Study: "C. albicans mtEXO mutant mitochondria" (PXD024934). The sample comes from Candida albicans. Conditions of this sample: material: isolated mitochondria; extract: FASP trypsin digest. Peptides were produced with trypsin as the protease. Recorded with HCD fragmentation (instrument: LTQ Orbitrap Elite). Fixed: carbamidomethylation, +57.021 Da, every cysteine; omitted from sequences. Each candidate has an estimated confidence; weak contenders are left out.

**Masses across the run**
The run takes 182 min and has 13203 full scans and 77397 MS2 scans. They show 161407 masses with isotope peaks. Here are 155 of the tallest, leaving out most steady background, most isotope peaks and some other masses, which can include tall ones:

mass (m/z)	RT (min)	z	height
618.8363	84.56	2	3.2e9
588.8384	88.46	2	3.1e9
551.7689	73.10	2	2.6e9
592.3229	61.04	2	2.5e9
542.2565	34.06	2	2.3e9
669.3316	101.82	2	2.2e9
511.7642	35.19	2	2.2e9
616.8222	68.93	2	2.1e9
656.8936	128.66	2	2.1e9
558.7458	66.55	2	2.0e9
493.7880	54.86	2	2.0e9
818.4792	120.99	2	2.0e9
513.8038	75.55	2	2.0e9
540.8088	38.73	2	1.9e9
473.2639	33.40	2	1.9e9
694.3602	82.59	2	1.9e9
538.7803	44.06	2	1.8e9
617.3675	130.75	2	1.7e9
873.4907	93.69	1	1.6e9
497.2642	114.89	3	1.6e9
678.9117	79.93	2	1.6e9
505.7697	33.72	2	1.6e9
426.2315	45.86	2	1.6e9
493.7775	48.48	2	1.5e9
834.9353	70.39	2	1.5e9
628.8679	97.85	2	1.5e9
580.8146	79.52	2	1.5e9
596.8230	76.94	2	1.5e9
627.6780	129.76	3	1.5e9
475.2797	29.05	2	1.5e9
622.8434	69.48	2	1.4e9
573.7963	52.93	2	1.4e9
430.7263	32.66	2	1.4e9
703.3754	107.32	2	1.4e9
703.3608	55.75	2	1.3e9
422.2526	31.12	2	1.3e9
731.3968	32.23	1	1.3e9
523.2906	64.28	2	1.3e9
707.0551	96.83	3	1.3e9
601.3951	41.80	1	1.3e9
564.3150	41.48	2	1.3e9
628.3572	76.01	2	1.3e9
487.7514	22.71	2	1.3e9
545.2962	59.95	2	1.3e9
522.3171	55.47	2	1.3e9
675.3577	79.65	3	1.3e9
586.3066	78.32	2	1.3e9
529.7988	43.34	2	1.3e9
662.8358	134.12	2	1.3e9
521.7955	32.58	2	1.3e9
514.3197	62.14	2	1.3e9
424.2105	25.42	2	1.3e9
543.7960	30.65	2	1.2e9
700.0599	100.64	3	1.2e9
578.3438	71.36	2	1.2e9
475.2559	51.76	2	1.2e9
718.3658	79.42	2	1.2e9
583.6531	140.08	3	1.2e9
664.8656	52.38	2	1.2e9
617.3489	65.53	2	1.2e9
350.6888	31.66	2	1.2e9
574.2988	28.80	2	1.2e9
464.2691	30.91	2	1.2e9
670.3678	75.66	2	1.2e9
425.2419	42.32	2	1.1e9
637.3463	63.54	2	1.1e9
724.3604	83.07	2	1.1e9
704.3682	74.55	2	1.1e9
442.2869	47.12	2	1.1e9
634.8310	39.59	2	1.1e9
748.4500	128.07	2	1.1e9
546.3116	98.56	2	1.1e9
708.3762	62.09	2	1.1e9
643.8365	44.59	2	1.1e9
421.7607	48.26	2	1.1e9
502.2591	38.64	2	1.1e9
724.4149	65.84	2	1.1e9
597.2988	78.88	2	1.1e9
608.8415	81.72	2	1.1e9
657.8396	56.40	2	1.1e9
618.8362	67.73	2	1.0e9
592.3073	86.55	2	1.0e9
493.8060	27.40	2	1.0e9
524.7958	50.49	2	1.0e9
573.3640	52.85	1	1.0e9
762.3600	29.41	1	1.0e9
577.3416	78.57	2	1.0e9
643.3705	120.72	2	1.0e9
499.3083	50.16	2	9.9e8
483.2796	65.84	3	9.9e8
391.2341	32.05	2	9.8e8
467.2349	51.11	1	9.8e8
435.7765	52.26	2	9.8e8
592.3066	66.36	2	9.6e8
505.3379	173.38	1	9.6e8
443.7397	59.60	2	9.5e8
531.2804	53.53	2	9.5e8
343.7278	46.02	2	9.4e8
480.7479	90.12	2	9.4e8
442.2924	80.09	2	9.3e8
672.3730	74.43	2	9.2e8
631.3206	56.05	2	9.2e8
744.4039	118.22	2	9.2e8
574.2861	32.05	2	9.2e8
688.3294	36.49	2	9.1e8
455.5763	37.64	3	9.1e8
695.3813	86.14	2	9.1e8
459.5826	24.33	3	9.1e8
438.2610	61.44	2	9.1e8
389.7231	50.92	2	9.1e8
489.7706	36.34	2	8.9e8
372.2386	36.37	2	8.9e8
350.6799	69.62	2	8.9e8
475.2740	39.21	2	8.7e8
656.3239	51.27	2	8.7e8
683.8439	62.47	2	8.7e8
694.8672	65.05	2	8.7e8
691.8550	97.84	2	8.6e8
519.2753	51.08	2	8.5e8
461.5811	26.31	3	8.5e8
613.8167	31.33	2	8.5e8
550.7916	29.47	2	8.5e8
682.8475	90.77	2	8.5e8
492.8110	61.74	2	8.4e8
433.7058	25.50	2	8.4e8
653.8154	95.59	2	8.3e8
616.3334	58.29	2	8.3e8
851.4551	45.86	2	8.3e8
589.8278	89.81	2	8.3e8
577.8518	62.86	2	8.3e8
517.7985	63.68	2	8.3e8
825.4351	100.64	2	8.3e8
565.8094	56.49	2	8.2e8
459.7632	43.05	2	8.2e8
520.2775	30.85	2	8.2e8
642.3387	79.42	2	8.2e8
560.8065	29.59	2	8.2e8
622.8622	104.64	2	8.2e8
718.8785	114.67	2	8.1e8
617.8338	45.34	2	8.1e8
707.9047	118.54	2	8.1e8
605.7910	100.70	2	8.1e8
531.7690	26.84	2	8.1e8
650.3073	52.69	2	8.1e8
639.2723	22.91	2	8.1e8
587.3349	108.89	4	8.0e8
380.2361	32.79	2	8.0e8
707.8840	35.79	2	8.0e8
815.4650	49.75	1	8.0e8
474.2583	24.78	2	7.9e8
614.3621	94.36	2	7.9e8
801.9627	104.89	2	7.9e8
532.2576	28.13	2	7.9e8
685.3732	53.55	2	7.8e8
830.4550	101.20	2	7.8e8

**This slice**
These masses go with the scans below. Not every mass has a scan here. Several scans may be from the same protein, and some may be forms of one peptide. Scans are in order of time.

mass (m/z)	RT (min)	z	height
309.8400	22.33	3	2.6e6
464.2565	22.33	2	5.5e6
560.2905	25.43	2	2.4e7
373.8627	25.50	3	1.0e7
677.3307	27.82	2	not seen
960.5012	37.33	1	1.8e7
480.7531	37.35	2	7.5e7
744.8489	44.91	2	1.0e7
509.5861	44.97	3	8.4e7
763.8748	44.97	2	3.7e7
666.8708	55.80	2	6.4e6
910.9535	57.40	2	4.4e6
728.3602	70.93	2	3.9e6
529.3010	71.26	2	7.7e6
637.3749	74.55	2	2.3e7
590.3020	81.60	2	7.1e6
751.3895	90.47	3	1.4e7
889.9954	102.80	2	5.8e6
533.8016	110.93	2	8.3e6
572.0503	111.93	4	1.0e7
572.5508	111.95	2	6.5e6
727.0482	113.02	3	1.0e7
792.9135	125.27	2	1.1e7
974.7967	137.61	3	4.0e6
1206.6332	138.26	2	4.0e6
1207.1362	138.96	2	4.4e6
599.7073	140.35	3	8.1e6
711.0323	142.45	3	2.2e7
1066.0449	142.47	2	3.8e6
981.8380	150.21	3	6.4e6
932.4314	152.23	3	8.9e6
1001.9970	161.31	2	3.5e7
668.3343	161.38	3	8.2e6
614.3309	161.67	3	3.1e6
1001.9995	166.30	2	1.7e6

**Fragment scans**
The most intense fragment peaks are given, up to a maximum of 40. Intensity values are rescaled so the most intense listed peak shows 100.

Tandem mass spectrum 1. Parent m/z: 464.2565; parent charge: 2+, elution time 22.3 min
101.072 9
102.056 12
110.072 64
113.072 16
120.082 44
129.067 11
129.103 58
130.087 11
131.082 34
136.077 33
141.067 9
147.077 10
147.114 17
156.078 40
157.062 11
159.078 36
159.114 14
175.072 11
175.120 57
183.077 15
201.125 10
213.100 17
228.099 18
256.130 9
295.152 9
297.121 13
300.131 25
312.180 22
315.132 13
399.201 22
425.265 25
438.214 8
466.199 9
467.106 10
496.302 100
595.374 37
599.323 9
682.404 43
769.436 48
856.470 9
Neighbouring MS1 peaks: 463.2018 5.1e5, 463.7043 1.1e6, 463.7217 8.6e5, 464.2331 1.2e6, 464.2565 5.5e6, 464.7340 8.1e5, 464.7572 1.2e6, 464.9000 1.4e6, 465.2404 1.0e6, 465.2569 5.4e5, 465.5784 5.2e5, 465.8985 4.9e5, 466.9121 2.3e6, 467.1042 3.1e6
Assignments: 175.120 (y1 +R), 312.180 (y2 +H), 425.265 (y3 +L), 496.302 (y4 +A), 595.374 (y5 +V), 682.404 (y6 +S), 769.436 (y7 +S), 856.470 (y8 +S), 159.078 (b2 +AS), 295.152 (y2-NH3), 141.067 (b2-H2O), 228.099 (b3-H2O), 315.132 (b4-H2O), 131.082 (a2), 147.077 (internal SS-CO), 157.062 (internal SS-H2O), 175.072 (internal SS), 110.072 (Imm-H)
Proposed sequence: ASSSVALHR - very strong, 99%
Protein: 26S proteasome regulatory subunit 6B homolog (PR26, Q5A0L8)

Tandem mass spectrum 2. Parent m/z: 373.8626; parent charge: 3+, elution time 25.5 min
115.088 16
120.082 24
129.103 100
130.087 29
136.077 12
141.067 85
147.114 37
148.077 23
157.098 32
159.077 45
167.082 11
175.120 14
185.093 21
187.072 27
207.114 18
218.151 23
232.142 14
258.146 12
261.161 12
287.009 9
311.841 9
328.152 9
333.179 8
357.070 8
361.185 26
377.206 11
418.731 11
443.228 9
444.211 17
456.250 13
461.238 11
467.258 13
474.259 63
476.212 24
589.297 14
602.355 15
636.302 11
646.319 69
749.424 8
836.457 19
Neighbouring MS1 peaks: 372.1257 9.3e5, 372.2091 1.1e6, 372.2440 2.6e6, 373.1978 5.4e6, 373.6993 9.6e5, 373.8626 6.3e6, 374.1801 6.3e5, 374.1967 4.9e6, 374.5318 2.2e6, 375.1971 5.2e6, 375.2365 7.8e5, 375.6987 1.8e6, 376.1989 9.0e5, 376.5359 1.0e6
Assignments: 147.114 (y1 +K), 377.206 (y3 +TE), 474.259 (y4 +P), 602.355 (y5 +K), 749.424 (y6 +F), 836.457 (y7 +S), 418.731 (y7 2+), 467.258 (y8 2+ +P), 311.841 (y8 3+), 187.072 (b2 +AD), 646.319 (b6), 129.103 (y1-H2O), 130.087 (y1-NH3), 258.146 (y2-H2O), 456.250 (y4-H2O), 159.077 (a2), 157.098 (internal PS-CO), 167.082 (internal PS-H2O), 185.093 (internal PS), 328.152 (internal PTE), 120.082 (Imm-F)
Proposed sequence: ADPSFKPTEK - very strong, 99%
Protein: Large ribosomal subunit protein uL18 (RPL5, Q5AGZ7)

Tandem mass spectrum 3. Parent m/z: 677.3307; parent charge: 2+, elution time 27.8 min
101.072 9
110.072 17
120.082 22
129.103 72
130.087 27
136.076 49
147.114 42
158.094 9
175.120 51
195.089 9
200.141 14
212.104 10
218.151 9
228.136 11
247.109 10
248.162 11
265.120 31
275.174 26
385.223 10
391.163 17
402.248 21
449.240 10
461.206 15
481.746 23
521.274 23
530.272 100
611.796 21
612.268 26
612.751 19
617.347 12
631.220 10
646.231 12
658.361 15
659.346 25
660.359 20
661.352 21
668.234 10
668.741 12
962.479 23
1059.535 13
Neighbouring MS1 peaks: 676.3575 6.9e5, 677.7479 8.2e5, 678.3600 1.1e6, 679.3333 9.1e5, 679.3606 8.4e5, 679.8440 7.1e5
Assignments: 147.114 (y1 +K), 248.162 (y2 +T), 962.479 (y9), 481.746 (y9 2+), 1059.535 (y10 +P), 530.272 (y10 2+), 129.103 (y1-H2O), 130.087 (y1-NH3), 265.120 (a2), 212.104 (internal PN), 136.076 (Imm-Y)
Proposed sequence: EYPPNEATTTTK at M+2 - strong, 85%; something else - very weak, 15%
Protein: NAD(P)H-hydrate epimerase (CAALFM_C102220CA, Q59VX9)

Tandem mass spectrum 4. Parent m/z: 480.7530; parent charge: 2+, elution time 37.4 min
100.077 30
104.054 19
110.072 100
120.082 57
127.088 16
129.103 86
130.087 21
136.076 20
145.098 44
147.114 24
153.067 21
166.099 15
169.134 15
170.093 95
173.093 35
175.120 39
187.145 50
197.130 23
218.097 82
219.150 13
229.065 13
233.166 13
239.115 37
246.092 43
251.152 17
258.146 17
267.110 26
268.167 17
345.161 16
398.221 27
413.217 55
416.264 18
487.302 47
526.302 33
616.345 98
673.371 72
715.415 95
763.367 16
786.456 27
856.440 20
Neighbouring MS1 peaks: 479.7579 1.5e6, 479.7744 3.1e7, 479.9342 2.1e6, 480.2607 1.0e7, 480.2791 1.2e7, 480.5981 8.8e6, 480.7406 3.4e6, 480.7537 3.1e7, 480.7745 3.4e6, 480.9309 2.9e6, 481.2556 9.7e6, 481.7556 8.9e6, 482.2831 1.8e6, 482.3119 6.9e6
Assignments: 175.120 (y1 +R), 416.264 (y4 +AAV), 487.302 (y5 +A), 616.345 (y6 +E), 715.415 (y7 +V), 246.092 (b2 +NM), 345.161 (b3 +V), 229.065 (b2-NH3), 218.097 (a2), 104.054 (Imm-M)
Proposed sequence: NMVEAAAVR - very strong, 99%
Protein: Small ribosomal subunit protein eS26 (RPS26A, Q5ALV6)

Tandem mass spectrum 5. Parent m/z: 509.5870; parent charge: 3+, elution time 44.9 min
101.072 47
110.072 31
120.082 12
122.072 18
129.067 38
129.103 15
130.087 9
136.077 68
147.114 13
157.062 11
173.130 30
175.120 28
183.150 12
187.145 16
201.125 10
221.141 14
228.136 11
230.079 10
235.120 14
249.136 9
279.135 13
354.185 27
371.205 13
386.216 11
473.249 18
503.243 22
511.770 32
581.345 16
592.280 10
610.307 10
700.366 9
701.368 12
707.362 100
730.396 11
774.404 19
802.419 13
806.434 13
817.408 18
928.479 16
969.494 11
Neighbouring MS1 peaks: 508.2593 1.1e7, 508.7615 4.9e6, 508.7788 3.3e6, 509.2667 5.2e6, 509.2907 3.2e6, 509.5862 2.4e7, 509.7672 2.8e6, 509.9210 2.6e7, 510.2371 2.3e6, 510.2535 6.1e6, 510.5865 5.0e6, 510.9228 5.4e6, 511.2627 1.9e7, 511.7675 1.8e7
Assignments: 175.120 (y1 +R), 386.216 (y3 +PN), 473.249 (y4 +S), 610.307 (y5 +H), 707.362 (y6 +P), 354.185 (y6 2+), 806.434 (y7 +V), 969.494 (y8 +Y), 129.067 (b2 +GA), 101.072 (a2), 228.136 (internal GGL), 230.079 (internal DGG), 235.120 (internal PH), 110.072 (Imm-H), 136.077 (Imm-Y)
Proposed sequence: GASDGGLYVPHSPNR - very strong, 99%
Protein: Large ribosomal subunit protein uL18 (RPL5, Q5AGZ7)

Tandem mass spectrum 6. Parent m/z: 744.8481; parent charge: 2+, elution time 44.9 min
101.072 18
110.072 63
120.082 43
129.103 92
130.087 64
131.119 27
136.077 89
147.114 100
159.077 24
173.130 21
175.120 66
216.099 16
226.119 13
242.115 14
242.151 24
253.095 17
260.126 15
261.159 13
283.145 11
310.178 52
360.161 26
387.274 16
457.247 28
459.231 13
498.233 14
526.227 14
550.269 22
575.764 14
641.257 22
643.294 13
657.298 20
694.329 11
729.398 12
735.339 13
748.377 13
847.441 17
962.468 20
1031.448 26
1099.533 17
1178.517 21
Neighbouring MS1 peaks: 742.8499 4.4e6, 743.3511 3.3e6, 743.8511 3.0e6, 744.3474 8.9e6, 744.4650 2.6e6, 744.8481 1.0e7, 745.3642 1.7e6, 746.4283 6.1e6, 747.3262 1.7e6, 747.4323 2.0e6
Assignments: 147.114 (y1 +K), 310.178 (y2 +Y), 457.247 (y3 +F), 847.441 (y6 +KFD), 962.468 (y7 +D), 1099.533 (y8 +H), 550.269 (y8 2+), 159.077 (b2 +TG), 260.126 (b3 +T), 526.227 (b5 +EH), 641.257 (b6 +D), 1031.448 (b9 +KFD), 1178.517 (b10 +F), 129.103 (y1-H2O), 130.087 (y1-NH3), 242.115 (b3-H2O), 498.233 (a5), 735.339 (precursor-H2O 2+), 253.095 (internal HD), 110.072 (Imm-H), 120.082 (Imm-F), 136.077 (Imm-Y)
Proposed sequence: TGTEHDKFDFYK at M+1 - very strong, 99%
Protein: 26S proteasome regulatory subunit 6B homolog (PR26, Q5A0L8)

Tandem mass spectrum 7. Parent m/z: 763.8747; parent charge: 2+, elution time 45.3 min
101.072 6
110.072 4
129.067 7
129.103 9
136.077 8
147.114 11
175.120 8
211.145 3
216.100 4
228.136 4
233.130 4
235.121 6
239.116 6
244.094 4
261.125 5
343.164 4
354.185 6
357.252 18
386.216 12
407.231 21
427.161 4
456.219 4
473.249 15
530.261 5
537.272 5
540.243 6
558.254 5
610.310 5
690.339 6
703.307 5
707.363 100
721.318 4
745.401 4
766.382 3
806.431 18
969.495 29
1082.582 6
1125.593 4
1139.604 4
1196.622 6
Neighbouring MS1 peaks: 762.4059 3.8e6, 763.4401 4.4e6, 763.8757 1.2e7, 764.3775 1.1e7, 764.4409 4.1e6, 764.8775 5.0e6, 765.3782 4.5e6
The same neutral mass as scan 5, at another charge and at about the same time. Shared peaks include scan 5's b2, y1, y3, y4, y5, y6, y7 and y8.
Assignments: 175.120 (y1 +R), 386.216 (y3 +PN), 473.249 (y4 +S), 610.310 (y5 +H), 707.363 (y6 +P), 806.431 (y7 +V), 969.495 (y8 +Y), 1082.582 (y9 +L), 1139.604 (y10 +G), 1196.622 (y11 +G), 129.067 (b2 +GA), 216.100 (b3 +S), 558.254 (b7), 721.318 (b8 +Y), 456.219 (y4-NH3), 690.339 (y6-NH3), 427.161 (b6-H2O), 540.243 (b7-H2O), 703.307 (b8-H2O), 101.072 (a2), 530.261 (a7), 228.136 (internal GGL), 235.121 (internal PH), 343.164 (internal DGGL), 110.072 (Imm-H), 136.077 (Imm-Y)
Proposed sequence: GASDGGLYVPHSPNR - very strong, 99%
Protein: Large ribosomal subunit protein uL18 (RPL5, Q5AGZ7)

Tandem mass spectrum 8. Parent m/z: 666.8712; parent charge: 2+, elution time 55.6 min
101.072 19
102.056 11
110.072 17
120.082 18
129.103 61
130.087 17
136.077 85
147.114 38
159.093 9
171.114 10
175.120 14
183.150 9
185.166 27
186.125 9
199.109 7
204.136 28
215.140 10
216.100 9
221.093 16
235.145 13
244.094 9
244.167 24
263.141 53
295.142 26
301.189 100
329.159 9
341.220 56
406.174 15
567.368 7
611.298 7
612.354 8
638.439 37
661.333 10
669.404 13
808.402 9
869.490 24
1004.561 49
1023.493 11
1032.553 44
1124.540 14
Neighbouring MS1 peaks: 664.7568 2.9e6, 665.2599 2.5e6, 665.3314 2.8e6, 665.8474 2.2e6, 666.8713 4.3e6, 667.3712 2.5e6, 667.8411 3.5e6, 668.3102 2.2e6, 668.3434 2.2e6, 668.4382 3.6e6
Assignments: 147.114 (y1 +K), 204.136 (y2 +G), 301.189 (y3 +P), 329.159 (b3 +RGD), 612.354 (b6 +IIG), 869.490 (b9 +VTG), 1032.553 (b10 +Y), 129.103 (y1-H2O), 130.087 (y1-NH3), 186.125 (y2-H2O), 1004.561 (a10), 171.114 (internal IG), 221.093 (internal GY), 136.077 (Imm-Y)
Proposed sequence: RGDIIGVTGYPGK - very strong, 99%
Protein: Lysine--tRNA ligase (KRS1, Q5ADU2)

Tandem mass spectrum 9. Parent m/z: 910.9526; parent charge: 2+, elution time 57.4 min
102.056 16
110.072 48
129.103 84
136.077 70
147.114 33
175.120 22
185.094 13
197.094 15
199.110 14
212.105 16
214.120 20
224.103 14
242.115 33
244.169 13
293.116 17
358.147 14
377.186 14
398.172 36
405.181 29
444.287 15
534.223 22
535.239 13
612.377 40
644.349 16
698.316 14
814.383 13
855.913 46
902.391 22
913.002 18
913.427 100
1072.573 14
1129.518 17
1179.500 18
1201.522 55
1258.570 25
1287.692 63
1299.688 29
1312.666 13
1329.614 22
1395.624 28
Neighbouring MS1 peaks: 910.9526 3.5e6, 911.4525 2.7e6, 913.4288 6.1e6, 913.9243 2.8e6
Assignments: none made
Proposed sequence: no reliable match

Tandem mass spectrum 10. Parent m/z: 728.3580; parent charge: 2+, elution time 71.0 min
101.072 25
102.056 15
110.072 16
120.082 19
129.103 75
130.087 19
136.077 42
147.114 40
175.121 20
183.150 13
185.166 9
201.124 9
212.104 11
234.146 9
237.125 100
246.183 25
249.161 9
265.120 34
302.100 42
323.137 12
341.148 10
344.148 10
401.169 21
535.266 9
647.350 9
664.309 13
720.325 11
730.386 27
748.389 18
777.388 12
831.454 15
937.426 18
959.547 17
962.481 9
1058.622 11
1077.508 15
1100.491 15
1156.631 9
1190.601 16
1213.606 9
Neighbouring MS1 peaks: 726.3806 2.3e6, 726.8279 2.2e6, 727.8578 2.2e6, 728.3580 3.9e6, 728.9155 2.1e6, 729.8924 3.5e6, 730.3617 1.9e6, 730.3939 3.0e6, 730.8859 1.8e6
Assignments: 147.114 (y1 +K), 234.146 (y2 +S), 748.389 (y7), 962.481 (y9 +DV), 1077.508 (y10 +D), 1190.601 (y11 +L), 265.120 (b2 +TY), 129.103 (y1-H2O), 130.087 (y1-NH3), 730.386 (y7-H2O), 237.125 (a2), 201.124 (internal VT), 344.148 (internal LDD), 101.072 (Imm-Q), 102.056 (Imm-E), 136.077 (Imm-Y)
Proposed sequence: TYLDDVTGEQVSK at M+1 - very strong, 99%
Protein: Lysine--tRNA ligase (KRS1, Q5ADU2)

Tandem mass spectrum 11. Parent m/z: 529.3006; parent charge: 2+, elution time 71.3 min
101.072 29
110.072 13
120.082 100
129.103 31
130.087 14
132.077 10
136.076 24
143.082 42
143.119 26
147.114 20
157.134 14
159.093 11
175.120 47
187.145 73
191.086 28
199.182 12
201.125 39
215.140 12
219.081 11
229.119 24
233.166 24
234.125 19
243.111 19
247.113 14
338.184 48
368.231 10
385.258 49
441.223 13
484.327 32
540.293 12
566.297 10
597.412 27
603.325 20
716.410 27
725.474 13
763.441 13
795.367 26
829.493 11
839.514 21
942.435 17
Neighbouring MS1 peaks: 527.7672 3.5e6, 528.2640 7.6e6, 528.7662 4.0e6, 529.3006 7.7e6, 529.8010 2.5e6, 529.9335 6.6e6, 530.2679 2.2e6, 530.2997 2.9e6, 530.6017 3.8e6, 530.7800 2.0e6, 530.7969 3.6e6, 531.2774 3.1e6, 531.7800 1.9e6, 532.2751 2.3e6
Assignments: 175.120 (y1 +R), 385.258 (y3 +PL), 484.327 (y4 +V), 597.412 (y5 +L), 725.474 (y6 +Q), 839.514 (y7 +N), 219.081 (b2 +SM), 368.231 (y3-NH3), 191.086 (a2), 101.072 (Imm-Q)
Proposed sequence: SMNQLVPLR - strong, 90%
Protein: ESCRT-III subunit protein (VPS24, A0A1D8PG90)

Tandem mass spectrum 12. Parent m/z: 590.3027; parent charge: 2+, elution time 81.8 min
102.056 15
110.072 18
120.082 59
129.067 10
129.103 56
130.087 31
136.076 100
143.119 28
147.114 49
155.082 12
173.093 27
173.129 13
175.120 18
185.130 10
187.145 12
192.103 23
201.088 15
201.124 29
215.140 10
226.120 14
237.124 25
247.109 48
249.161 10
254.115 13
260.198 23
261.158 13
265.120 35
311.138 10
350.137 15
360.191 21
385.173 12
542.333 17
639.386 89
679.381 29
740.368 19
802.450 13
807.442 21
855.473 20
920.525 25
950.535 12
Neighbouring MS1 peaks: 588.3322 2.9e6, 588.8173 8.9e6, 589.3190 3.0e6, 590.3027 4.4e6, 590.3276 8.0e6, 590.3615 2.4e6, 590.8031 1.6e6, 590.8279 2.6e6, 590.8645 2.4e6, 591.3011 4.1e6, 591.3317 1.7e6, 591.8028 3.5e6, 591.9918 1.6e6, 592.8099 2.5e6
Assignments: 147.114 (y1 +K), 261.158 (y2 +N), 350.137 (b3 +EYG), 129.103 (y1-H2O), 130.087 (y1-NH3), 102.056 (a1), 265.120 (a2), 136.076 (Imm-Y)
Proposed sequence: EYGIEDIVNK - strong, 90%
Protein: NAD(P)H-hydrate epimerase (CAALFM_C102220CA, Q59VX9)

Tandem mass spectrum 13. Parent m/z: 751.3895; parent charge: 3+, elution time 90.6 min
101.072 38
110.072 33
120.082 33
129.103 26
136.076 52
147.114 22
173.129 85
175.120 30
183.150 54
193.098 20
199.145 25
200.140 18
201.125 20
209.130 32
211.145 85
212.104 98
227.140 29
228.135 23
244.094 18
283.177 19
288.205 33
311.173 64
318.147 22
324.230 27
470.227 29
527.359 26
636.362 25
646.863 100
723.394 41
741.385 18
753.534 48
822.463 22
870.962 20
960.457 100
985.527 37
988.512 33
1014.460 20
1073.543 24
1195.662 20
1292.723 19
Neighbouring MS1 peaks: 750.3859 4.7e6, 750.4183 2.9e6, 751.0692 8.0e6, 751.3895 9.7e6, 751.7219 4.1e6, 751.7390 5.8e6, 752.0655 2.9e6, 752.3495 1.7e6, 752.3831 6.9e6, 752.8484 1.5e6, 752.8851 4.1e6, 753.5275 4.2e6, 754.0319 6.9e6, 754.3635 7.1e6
Assignments: none made
Proposed sequence: none found

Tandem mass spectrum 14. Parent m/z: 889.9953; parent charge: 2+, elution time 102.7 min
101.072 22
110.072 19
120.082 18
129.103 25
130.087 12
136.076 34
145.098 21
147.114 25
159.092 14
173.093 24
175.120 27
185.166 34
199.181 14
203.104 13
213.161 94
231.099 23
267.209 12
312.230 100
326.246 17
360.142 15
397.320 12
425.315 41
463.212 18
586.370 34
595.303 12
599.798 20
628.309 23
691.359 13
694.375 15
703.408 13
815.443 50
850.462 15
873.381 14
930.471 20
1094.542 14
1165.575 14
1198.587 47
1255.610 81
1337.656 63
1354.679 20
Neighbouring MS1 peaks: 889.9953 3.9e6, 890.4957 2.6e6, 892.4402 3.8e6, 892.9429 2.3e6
Assignments: 175.120 (y1 +R), 586.370 (y6), 815.443 (y9 +GGD), 930.471 (y10 +N[+0.9840]), 1198.587 (y13 +PGN), 599.798 (y13 2+), 1255.610 (y14 +G), 628.309 (y14 2+), 1354.679 (y15 +V), 213.161 (b2 +VL), 312.230 (b3 +V), 425.315 (b4 +L), 1337.656 (y15-NH3), 185.166 (a2), 397.320 (a4), 326.246 (internal LVL)
Proposed sequence: VLVLVGPGNN[+0.9840]GGDGLVAAR - very strong, 99%
Protein: NAD(P)H-hydrate epimerase (CAALFM_C102220CA, Q59VX9)

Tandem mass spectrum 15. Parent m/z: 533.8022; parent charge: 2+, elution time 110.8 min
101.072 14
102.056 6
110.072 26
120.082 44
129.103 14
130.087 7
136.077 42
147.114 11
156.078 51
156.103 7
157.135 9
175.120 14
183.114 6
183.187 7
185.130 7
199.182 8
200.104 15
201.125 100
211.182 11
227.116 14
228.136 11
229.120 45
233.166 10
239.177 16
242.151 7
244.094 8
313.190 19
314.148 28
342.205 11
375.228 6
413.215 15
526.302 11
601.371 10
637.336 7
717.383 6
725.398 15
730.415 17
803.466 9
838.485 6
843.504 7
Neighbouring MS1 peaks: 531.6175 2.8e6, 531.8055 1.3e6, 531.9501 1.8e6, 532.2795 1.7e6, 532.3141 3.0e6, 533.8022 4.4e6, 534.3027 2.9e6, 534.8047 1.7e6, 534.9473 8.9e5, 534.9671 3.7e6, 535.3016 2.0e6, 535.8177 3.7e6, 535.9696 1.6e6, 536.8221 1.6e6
Assignments: 156.078 (y1 +H), 227.116 (y2 +A), 314.148 (y3 +S), 413.215 (y4 +V), 526.302 (y5 +I), 725.398 (y7 +AQ), 838.485 (y8 +I), 229.120 (b2 +DI), 342.205 (b3 +I), 637.336 (y6-NH3), 201.125 (a2), 157.135 (internal IA-CO), 185.130 (internal IA), 200.104 (internal AQ), 242.151 (internal QI), 313.190 (internal IAQ), 101.072 (Imm-Q), 110.072 (Imm-H)
Proposed sequence: DIIAQIVSAH - very strong, 99%
Protein: Large ribosomal subunit protein uL18 (RPL5, Q5AGZ7)

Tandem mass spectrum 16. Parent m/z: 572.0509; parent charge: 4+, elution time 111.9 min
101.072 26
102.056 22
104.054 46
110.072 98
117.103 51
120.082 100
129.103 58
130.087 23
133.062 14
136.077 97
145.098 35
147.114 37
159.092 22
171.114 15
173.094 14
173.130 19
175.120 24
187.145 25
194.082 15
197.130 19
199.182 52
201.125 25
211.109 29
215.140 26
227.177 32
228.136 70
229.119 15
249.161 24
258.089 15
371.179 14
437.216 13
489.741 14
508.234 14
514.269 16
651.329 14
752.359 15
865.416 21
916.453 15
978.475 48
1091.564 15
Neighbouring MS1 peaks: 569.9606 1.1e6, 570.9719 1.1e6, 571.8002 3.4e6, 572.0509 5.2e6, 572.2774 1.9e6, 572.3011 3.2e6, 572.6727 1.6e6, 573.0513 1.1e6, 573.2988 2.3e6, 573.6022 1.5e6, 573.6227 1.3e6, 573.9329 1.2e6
Assignments: 147.114 (y1 +K), 514.269 (y4 +YGF), 651.329 (y5 +H), 978.475 (y8 +PTE), 489.741 (y8 2+), 1091.564 (y9 +L), 865.416 (y14 2+), 228.136 (b2 +VQ), 129.103 (y1-H2O), 130.087 (y1-NH3), 211.109 (b2-NH3), 187.145 (internal LT-CO), 197.130 (internal LT-H2O), 199.182 (internal LL-CO), 215.140 (internal LT), 227.177 (internal LL), 371.179 (internal PCL), 508.234 (internal PCLH), 752.359 (internal PCLHML), 101.072 (Imm-Q), 102.056 (Imm-E), 104.054 (Imm-M), 110.072 (Imm-H), 120.082 (Imm-F), 136.077 (Imm-Y)
Proposed sequence: VQLLTPCLHMLPTEHYGFK at M+1 - strong, 90%
Protein: Lysine--tRNA ligase (KRS1, Q5ADU2)

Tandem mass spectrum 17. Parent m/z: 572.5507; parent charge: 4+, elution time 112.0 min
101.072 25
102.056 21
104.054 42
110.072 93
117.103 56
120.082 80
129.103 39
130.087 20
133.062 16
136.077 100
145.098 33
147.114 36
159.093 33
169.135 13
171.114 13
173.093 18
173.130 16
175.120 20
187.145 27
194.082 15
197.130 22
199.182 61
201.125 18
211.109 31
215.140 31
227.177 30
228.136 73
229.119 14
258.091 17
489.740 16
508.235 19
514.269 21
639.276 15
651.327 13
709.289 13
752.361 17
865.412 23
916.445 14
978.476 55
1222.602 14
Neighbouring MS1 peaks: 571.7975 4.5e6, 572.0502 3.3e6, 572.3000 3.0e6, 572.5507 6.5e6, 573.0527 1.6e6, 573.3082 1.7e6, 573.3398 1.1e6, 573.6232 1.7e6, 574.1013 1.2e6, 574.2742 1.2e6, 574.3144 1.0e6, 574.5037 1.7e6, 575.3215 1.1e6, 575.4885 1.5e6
Assignments: 147.114 (y1 +K), 514.269 (y4 +YGF), 651.327 (y5 +H), 978.476 (y8 +PTE), 489.740 (y8 2+), 1222.602 (y10 +ML), 865.412 (y14 2+), 228.136 (b2 +VQ), 129.103 (y1-H2O), 130.087 (y1-NH3), 211.109 (b2-NH3), 187.145 (internal LT-CO), 197.130 (internal LT-H2O), 199.182 (internal LL-CO), 215.140 (internal LT), 227.177 (internal LL), 258.091 (internal PC), 508.235 (internal PCLH), 639.276 (internal PCLHM), 752.361 (internal PCLHML), 101.072 (Imm-Q), 102.056 (Imm-E), 104.054 (Imm-M), 110.072 (Imm-H), 120.082 (Imm-F), 136.077 (Imm-Y)
Proposed sequence: VQLLTPCLHMLPTEHYGFK at M+3 - strong, 90%
Protein: Lysine--tRNA ligase (KRS1, Q5ADU2)

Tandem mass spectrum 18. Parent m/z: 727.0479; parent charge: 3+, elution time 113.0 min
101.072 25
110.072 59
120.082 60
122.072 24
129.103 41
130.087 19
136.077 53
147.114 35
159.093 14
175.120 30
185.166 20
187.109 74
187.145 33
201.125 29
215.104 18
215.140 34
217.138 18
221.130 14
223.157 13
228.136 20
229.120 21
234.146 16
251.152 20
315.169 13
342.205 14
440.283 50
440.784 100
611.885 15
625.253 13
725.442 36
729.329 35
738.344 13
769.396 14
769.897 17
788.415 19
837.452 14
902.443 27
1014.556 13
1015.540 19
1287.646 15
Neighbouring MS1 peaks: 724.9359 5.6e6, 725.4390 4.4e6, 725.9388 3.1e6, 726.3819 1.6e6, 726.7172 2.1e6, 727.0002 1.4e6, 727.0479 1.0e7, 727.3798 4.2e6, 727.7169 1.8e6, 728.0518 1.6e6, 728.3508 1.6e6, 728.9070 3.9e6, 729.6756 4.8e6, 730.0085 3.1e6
Assignments: 147.114 (y1 +K), 234.146 (y2 +S), 1287.646 (y12), 769.396 (y14 2+ +HI), 215.104 (b2 +DV), 129.103 (y1-H2O), 130.087 (y1-NH3), 187.109 (a2), 228.136 (internal GAV), 315.169 (internal NSL), 101.072 (Imm-Q), 110.072 (Imm-H), 769.897 (y14 2+ 13C)
Proposed sequence: DVNSLIHIGAVSHTMQELSK - strong, 90%
Protein: ESCRT-III subunit protein (VPS24, A0A1D8PG90)

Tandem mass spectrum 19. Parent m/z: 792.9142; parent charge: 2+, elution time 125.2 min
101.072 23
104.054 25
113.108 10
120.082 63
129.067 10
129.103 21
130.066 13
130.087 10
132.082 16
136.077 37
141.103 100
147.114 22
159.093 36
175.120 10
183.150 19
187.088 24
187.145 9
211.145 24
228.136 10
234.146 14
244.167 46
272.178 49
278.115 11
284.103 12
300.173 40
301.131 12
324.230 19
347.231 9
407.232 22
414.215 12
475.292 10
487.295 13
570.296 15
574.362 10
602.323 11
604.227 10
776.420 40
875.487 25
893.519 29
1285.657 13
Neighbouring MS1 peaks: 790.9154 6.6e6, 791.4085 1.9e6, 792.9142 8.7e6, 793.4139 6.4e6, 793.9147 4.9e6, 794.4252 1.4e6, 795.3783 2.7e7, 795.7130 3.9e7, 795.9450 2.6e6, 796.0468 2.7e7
Assignments: 147.114 (y1 +K), 244.167 (y2 +P), 407.232 (y3 +Y), 570.296 (y4 +Y), 893.519 (y7 +PII), 1285.657 (y10 +NYD), 300.173 (b2 +LW), 414.215 (b3 +N), 129.103 (y1-H2O), 130.087 (y1-NH3), 272.178 (a2), 324.230 (internal PII), 487.295 (internal PIIY), 136.077 (Imm-Y), 159.093 (Imm-W)
Proposed sequence: LWNYDPIIYYPK - very strong, 99%
Protein: NAD(P)H-hydrate epimerase (CAALFM_C102220CA, Q59VX9)

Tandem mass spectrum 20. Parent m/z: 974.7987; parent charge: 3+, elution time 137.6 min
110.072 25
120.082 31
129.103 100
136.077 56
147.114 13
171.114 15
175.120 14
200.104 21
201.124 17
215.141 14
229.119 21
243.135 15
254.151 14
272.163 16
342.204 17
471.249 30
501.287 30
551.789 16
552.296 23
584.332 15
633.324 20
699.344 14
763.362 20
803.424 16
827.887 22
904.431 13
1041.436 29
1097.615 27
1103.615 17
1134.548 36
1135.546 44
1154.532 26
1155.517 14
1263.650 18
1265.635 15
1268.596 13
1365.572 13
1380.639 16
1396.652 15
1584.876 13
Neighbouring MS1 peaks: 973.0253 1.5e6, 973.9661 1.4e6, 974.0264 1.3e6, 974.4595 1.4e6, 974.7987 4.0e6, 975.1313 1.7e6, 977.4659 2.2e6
Assignments: 147.114 (y1 +K), 1041.436 (y8), 1154.532 (y9 +L), 803.424 (b7), 551.789 (b10 2+ +VAE), 1265.635 (b11 +Y), 633.324 (b11 2+), 763.362 (b13 2+ +ME), 827.887 (b14 2+ +E), 129.103 (y1-H2O), 342.204 (internal LLD), 471.249 (internal ELLD), 110.072 (Imm-H), 120.082 (Imm-F), 136.077 (Imm-Y), 552.296 (b10 2+ 13C)
Proposed sequence: KYIFGGHVAEYMEELLDDDEEKYK at M+1 - strong, 90%
Protein: Large ribosomal subunit protein uL18 (RPL5, Q5AGZ7)

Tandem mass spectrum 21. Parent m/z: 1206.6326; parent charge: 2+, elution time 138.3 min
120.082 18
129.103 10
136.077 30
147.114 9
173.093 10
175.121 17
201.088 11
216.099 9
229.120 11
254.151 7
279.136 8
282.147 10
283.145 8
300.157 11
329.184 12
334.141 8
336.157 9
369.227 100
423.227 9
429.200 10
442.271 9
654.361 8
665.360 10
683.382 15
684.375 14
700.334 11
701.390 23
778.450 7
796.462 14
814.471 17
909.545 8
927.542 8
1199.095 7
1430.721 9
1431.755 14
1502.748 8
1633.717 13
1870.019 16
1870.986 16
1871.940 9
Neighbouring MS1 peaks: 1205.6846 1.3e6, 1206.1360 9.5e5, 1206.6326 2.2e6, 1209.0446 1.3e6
Assignments: 175.121 (y1 +R), 369.227 (y3 +PP), 654.361 (y6 +GID), 201.088 (b2 +EA), 300.157 (b3 +V), 429.200 (b4 +E), 282.147 (b3-H2O), 173.093 (a2), 329.184 (internal SQI), 423.227 (internal IDPP), 136.077 (Imm-Y)
Proposed sequence: EAVELPLTQGDLYSQIGIDPPR at M+1 - strong, 85%; something else - very weak, 15%
Protein: 26S proteasome regulatory subunit 6B homolog (PR26, Q5A0L8)

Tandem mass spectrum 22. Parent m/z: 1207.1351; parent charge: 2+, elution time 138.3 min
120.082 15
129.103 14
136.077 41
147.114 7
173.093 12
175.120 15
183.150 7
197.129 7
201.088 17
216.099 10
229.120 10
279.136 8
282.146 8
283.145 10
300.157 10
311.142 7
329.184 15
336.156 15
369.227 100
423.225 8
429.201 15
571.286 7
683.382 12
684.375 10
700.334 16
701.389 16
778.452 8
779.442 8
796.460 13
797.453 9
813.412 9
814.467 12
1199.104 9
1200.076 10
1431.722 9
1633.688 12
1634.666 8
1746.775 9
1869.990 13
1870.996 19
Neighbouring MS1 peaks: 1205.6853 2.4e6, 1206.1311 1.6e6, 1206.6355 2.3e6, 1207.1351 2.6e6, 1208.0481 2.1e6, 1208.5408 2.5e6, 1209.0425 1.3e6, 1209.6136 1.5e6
Assignments: 175.120 (y1 +R), 369.227 (y3 +PP), 1869.990 (y17), 201.088 (b2 +EA), 300.157 (b3 +V), 429.201 (b4 +E), 282.146 (b3-H2O), 173.093 (a2), 216.099 (internal SQ), 229.120 (internal VE), 329.184 (internal SQI), 423.225 (internal IDPP), 136.077 (Imm-Y), 1870.996 (y17 13C)
Proposed sequence: EAVELPLTQGDLYSQIGIDPPR at M+2 - moderate, 75%; something else - very weak, 25%
Protein: 26S proteasome regulatory subunit 6B homolog (PR26, Q5A0L8), if the peptide is right

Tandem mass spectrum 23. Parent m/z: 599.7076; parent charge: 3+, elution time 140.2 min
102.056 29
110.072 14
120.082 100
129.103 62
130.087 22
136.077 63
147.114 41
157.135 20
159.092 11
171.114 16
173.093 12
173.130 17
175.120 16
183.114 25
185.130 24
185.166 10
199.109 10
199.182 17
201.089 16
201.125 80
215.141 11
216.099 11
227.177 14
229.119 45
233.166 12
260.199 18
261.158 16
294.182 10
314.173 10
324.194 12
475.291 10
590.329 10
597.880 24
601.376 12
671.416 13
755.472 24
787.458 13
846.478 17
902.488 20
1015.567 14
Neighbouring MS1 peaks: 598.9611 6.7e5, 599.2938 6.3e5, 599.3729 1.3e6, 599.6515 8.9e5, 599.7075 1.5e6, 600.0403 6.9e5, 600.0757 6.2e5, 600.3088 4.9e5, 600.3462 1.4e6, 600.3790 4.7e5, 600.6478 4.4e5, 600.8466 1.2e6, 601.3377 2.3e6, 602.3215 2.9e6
Assignments: 147.114 (y1 +K), 260.199 (y2 +L), 755.472 (y7), 597.880 (y11 2+), 671.416 (y12 2+ +F), 229.119 (b2 +EV), 129.103 (y1-H2O), 130.087 (y1-NH3), 324.194 (b3-H2O), 102.056 (a1), 201.125 (a2), 157.135 (internal AL-CO), 171.114 (internal PT-CO), 185.130 (internal AL), 199.109 (internal PT), 199.182 (internal LL-CO), 215.141 (internal TL), 227.177 (internal LL), 120.082 (Imm-F)
Proposed sequence: EVLLFPTLKPDALVLK at M+1 - strong, 90%
Protein: Lysine--tRNA ligase (KRS1, Q5ADU2)

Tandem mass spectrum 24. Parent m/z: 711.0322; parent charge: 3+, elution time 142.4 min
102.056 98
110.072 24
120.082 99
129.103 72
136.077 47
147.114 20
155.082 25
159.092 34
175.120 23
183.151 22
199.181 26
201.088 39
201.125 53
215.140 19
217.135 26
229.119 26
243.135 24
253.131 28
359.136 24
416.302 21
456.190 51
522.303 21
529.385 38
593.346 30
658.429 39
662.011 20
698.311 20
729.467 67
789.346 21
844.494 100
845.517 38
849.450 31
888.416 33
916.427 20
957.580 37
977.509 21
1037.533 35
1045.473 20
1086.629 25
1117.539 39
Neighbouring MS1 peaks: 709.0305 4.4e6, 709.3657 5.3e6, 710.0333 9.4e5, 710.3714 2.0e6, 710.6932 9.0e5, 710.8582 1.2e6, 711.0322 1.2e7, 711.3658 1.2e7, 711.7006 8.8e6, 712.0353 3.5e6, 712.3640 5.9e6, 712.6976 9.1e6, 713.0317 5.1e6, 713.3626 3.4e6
Assignments: 147.114 (y1 +K), 416.302 (y3 +LR), 529.385 (y4 +L), 658.429 (y5 +E), 729.467 (y6 +A), 844.494 (y7 +D), 957.580 (y8 +L), 1086.629 (y9 +E), 662.011 (y17 3+), 916.427 (b8), 1045.473 (b9 +E), 129.103 (y1-H2O), 217.135 (a2), 359.136 (internal GWD), 456.190 (internal PGWD), 102.056 (Imm-E), 120.082 (Imm-F), 159.092 (Imm-W)
Proposed sequence: FPGWDIEAEELDAELLRK - very strong, 99%
Protein: Large ribosomal subunit protein uL18 (RPL5, Q5AGZ7)

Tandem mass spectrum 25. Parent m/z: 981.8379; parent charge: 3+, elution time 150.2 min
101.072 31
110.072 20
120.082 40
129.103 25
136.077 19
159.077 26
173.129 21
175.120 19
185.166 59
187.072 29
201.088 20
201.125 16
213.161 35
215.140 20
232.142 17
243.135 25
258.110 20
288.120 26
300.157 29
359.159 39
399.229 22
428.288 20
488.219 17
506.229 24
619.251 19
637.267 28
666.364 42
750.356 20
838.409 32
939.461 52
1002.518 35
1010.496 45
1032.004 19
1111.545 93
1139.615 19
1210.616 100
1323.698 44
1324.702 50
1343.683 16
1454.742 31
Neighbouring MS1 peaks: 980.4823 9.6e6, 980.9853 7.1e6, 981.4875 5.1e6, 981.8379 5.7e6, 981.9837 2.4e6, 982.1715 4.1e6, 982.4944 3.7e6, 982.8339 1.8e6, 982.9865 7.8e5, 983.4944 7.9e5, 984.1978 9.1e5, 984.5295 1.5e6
Assignments: 428.288 (y4), 1002.518 (y9), 1343.683 (y12 +FGH), 213.161 (b2 +LV), 399.229 (b4 +GE), 129.103 (y1-H2O), 201.125 (y2-NH3), 1010.496 (b19-H2O 2+), 185.166 (a2), 300.157 (internal GEL), 101.072 (Imm-Q), 110.072 (Imm-H), 120.082 (Imm-F)
Proposed sequence: LVGELEDASINPTFIFGHPQMMSPLAK at M+1 - weak, 60%; something else - weak, 40%
Protein: Lysine--tRNA ligase (KRS1, Q5ADU2), if the peptide is right

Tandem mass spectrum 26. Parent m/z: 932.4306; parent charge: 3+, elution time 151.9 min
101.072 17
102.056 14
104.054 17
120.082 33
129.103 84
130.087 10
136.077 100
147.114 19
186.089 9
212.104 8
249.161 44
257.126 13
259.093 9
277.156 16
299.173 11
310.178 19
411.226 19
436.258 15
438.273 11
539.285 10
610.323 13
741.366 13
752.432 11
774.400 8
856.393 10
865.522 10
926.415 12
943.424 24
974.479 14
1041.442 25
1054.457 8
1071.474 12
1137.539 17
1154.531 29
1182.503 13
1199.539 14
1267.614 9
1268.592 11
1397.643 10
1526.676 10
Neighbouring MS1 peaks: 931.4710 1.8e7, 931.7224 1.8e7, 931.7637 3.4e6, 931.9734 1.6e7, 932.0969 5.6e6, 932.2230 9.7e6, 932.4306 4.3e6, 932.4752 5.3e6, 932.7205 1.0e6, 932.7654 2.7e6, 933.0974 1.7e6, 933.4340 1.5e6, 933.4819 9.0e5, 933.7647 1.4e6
Assignments: 147.114 (y1 +K), 310.178 (y2 +Y), 438.273 (y3 +K), 926.415 (y7), 1041.442 (y8 +D), 1154.531 (y9 +L), 1267.614 (y10 +L), 277.156 (b2 +YI), 774.400 (b7), 974.479 (b9 +AE), 1137.539 (b10 +Y), 1268.592 (b11 +M), 1397.643 (b12 +E), 1526.676 (b13 +E), 129.103 (y1-H2O), 130.087 (y1-NH3), 249.161 (a2), 259.093 (internal EE), 102.056 (Imm-E), 104.054 (Imm-M), 120.082 (Imm-F), 136.077 (Imm-Y)
Proposed sequence: YIFGGHVAEYMEELLDDDEEKYK at M+2 - very strong, 99%
Protein: Large ribosomal subunit protein uL18 (RPL5, Q5AGZ7)

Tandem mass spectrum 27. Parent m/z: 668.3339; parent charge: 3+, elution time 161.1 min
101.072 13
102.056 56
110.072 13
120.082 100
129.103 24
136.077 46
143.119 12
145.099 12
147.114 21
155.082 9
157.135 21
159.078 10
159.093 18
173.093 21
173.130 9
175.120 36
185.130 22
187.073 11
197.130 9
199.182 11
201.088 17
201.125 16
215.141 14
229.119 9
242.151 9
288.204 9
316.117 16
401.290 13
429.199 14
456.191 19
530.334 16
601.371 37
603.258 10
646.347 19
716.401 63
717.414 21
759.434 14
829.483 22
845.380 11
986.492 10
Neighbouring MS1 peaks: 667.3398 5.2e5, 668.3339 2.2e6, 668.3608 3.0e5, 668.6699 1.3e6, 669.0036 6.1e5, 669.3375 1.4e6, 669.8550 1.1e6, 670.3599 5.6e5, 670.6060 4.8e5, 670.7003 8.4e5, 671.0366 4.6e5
Against scan 24, this peptide measures about 128.09 Da lighter. Shifted by that mass: that scan's y3 to 288.204 (y2 here), y4 to 401.290 (y3 here), y5 to 530.334 (y4 here), y6 to 601.371 (y5 here), y7 to 716.401 (y6 here).
Assignments: 175.120 (y1 +R), 288.204 (y2 +L), 401.290 (y3 +L), 530.334 (y4 +E), 601.371 (y5 +A), 716.401 (y6 +D), 829.483 (y7 +L), 603.258 (b5), 155.082 (internal PG), 159.078 (internal DA-CO), 173.093 (internal EA-CO), 187.073 (internal DA), 201.088 (internal EA), 201.125 (internal DI-CO), 229.119 (internal DI), 316.117 (internal DAE), 429.199 (internal DIEA), 456.191 (internal PGWD), 102.056 (Imm-E), 120.082 (Imm-F), 159.093 (Imm-W)
Proposed sequence: FPGWDIEAEELDAELLR - very strong, 99%
Protein: Large ribosomal subunit protein uL18 (RPL5, Q5AGZ7)

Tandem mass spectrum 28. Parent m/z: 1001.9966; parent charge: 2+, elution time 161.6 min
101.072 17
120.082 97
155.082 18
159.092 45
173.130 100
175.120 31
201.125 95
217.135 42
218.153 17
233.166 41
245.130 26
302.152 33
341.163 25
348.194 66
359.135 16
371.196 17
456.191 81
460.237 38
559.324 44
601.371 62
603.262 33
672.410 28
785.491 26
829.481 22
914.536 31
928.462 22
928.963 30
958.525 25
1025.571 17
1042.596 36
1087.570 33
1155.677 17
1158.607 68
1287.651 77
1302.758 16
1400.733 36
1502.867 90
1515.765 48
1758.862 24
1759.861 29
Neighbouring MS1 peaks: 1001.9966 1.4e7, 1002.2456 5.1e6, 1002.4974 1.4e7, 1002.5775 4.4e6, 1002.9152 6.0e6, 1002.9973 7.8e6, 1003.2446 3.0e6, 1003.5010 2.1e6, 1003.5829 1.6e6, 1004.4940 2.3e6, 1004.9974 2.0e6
Same neutral mass as scan 27, in a different charge state and at about the same time. The peaks in common include that scan's b5, y1, y5 and y7.
Assignments: 175.120 (y1 +R), 601.371 (y5), 829.481 (y7 +LD), 958.525 (y8 +E), 1087.570 (y9 +E), 1158.607 (y10 +A), 1287.651 (y11 +E), 1400.733 (y12 +I), 1515.765 (y13 +D), 1758.862 (y15 +GW), 928.462 (y16 2+ +P), 245.130 (b2 +FP), 302.152 (b3 +G), 603.262 (b5 +WD), 217.135 (a2), 155.082 (internal PG), 341.163 (internal PGW), 359.135 (internal GWD), 456.191 (internal PGWD), 120.082 (Imm-F), 159.092 (Imm-W), 928.963 (y16 2+ 13C), 1759.861 (y15 13C)
Proposed sequence: FPGWDIEAEELDAELLR - very strong, 99%
Protein: Large ribosomal subunit protein uL18 (RPL5, Q5AGZ7)

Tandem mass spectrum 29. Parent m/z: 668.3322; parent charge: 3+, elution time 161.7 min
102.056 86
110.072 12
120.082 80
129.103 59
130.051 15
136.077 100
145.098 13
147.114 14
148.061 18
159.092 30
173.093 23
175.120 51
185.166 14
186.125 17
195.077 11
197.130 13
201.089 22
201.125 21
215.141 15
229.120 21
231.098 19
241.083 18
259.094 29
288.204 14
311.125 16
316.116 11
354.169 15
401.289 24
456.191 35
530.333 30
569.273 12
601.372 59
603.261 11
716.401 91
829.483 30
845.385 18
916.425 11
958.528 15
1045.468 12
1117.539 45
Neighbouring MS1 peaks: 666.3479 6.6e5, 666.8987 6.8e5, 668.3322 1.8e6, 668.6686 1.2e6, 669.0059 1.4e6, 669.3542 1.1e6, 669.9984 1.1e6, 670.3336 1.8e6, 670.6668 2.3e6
Same neutral mass as scan 28, at another charge and at about the same time. Recurring here: scan 28's b5, y1, y5, y7 and y8.
Assignments: 175.120 (y1 +R), 288.204 (y2 +L), 401.289 (y3 +L), 530.333 (y4 +E), 601.372 (y5 +A), 716.401 (y6 +D), 829.483 (y7 +L), 958.528 (y8 +E), 603.261 (b5), 845.385 (b7 +IE), 916.425 (b8 +A), 1045.468 (b9 +E), 173.093 (internal EA-CO), 201.089 (internal EA), 201.125 (internal DI-CO), 229.120 (internal DI), 231.098 (internal EE-CO), 241.083 (internal EE-H2O), 259.094 (internal EE), 316.116 (internal DAE), 456.191 (internal PGWD), 569.273 (internal PGWDI), 102.056 (Imm-E), 120.082 (Imm-F), 159.092 (Imm-W)
Proposed sequence: FPGWDIEAEELDAELLR - very strong, 99%
Protein: Large ribosomal subunit protein uL18 (RPL5, Q5AGZ7)

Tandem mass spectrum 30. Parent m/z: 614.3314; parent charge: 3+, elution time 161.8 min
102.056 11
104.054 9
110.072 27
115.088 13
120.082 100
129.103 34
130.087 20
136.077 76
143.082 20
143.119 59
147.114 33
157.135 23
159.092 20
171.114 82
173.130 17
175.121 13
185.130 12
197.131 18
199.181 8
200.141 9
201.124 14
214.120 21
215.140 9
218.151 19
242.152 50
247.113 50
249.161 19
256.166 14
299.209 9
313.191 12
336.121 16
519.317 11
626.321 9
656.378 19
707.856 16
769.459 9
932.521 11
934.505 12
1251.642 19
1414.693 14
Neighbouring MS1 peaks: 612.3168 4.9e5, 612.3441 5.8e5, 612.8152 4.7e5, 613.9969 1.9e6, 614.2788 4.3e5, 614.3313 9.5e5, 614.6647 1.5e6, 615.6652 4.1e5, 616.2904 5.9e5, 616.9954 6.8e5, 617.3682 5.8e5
Assignments: none made
Proposed sequence: not identified
Part of the spectrum fits: VAAAIYGDFYLHSTIAK/3 at m/z 614.00, with 147.114 (y1), 171.114 (b2), 218.151 (y2), 242.152 (b3), 519.317 (y5), 769.459 (y7), 932.521 (y8), 1251.642 (y11), 1414.693 (y12)

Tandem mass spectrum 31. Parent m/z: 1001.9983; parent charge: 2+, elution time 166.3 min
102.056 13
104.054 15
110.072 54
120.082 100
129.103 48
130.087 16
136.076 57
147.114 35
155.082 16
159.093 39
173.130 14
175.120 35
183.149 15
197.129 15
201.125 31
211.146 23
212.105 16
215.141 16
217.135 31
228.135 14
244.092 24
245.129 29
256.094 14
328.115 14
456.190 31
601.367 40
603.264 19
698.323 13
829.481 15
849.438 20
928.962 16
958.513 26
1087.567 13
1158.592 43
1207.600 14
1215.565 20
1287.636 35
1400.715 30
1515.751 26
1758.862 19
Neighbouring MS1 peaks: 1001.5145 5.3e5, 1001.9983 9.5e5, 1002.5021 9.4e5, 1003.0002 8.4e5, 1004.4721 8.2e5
The same neutral mass as scan 27, at another charge, but 5 min later. Recurring here: that scan's b5, y1, y5 and y7.
Assignments: 175.120 (y1 +R), 601.367 (y5), 829.481 (y7 +LD), 958.513 (y8 +E), 1087.567 (y9 +E), 1158.592 (y10 +A), 1287.636 (y11 +E), 1400.715 (y12 +I), 1515.751 (y13 +D), 1758.862 (y15 +GW), 245.129 (b2 +FP), 603.264 (b5 +GWD), 698.323 (b6-H2O), 217.135 (a2), 155.082 (internal PG), 456.190 (internal PGWD), 102.056 (Imm-E), 120.082 (Imm-F), 159.093 (Imm-W)
Proposed sequence: FPGWDIEAEELDAELLR - very strong, 99%
Protein: Large ribosomal subunit protein uL18 (RPL5, Q5AGZ7)

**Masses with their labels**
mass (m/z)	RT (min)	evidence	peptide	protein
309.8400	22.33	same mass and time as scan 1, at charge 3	ASSSVALHR	PR26
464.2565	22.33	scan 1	ASSSVALHR	PR26
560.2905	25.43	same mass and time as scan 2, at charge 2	ADPSFKPTEK	RPL5
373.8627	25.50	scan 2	ADPSFKPTEK	RPL5
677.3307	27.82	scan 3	EYPPNEATTTTK at M+2	CAALFM_C102220CA
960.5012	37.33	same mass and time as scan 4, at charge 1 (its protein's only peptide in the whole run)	NMVEAAAVR	RPS26A (rests on one peptide)
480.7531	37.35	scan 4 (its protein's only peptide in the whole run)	NMVEAAAVR	RPS26A (rests on one peptide)
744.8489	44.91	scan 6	TGTEHDKFDFYK at M+1	PR26
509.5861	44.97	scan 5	GASDGGLYVPHSPNR	RPL5
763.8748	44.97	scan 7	GASDGGLYVPHSPNR	RPL5
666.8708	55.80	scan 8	RGDIIGVTGYPGK	KRS1
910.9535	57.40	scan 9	unknown	-
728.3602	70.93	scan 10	TYLDDVTGEQVSK at M+1	KRS1
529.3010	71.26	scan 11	SMNQLVPLR	VPS24
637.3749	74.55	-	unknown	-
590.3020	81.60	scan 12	EYGIEDIVNK	CAALFM_C102220CA
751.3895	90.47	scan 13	unknown	-
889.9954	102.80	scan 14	VLVLVGPGNN[+0.9840]GGDGLVAAR	CAALFM_C102220CA
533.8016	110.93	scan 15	DIIAQIVSAH	RPL5
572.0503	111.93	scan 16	VQLLTPCLHMLPTEHYGFK at M+1	KRS1
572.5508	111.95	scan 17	VQLLTPCLHMLPTEHYGFK at M+3	KRS1
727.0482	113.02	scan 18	DVNSLIHIGAVSHTMQELSK	VPS24
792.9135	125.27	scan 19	LWNYDPIIYYPK	CAALFM_C102220CA
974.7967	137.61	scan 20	KYIFGGHVAEYMEELLDDDEEKYK at M+1	RPL5
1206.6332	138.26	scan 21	EAVELPLTQGDLYSQIGIDPPR at M+1	PR26
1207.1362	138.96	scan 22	EAVELPLTQGDLYSQIGIDPPR at M+2 (uncertain)	PR26, if the peptide is right
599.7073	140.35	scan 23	EVLLFPTLKPDALVLK at M+1	KRS1
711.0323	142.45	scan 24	FPGWDIEAEELDAELLRK	RPL5
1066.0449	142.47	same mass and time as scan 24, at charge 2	FPGWDIEAEELDAELLRK	RPL5
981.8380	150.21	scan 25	LVGELEDASINPTFIFGHPQMMSPLAK at M+1 (uncertain)	KRS1, if the peptide is right
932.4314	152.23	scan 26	YIFGGHVAEYMEELLDDDEEKYK at M+2	RPL5
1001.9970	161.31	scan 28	FPGWDIEAEELDAELLR	RPL5
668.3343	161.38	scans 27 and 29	FPGWDIEAEELDAELLR	RPL5
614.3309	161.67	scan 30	unknown	-
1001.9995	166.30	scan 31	FPGWDIEAEELDAELLR	RPL5

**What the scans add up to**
- Scans 1, 6 and 21: 3 peptides of 26S proteasome regulatory subunit 6B homolog (PR26, Q5A0L8). These scans cover residues 116-124, 169-190 and 400-411 of its 411 residues. Scan 22 may belong here too.
- Scans 2, 5, 7, 15, 20, 24, 26, 27, 28, 29 and 31: 7 peptides of Large ribosomal subunit protein uL18 (RPL5, Q5AGZ7). These scans cover residues 59-68, 165-220 and 249-258 of its 298 residues.
- Scans 3, 12, 14 and 19: 4 peptides of NAD(P)H-hydrate epimerase (CAALFM_C102220CA, Q59VX9). These scans cover residues 48-59, 67-85, 89-100 and 239-248 of its 258 residues.
- Scans 8, 10, 16, 17 and 23: 4 peptides of Lysine--tRNA ligase (KRS1, Q5ADU2). These scans cover residues 15-27, 178-190, 208-226 and 570-585 of its 594 residues. Scan 25 may belong here too.
- Scans 11 and 18: 2 peptides of ESCRT-III subunit protein (VPS24, A0A1D8PG90). These scans cover residues 34-42 and 114-133 of its 223 residues.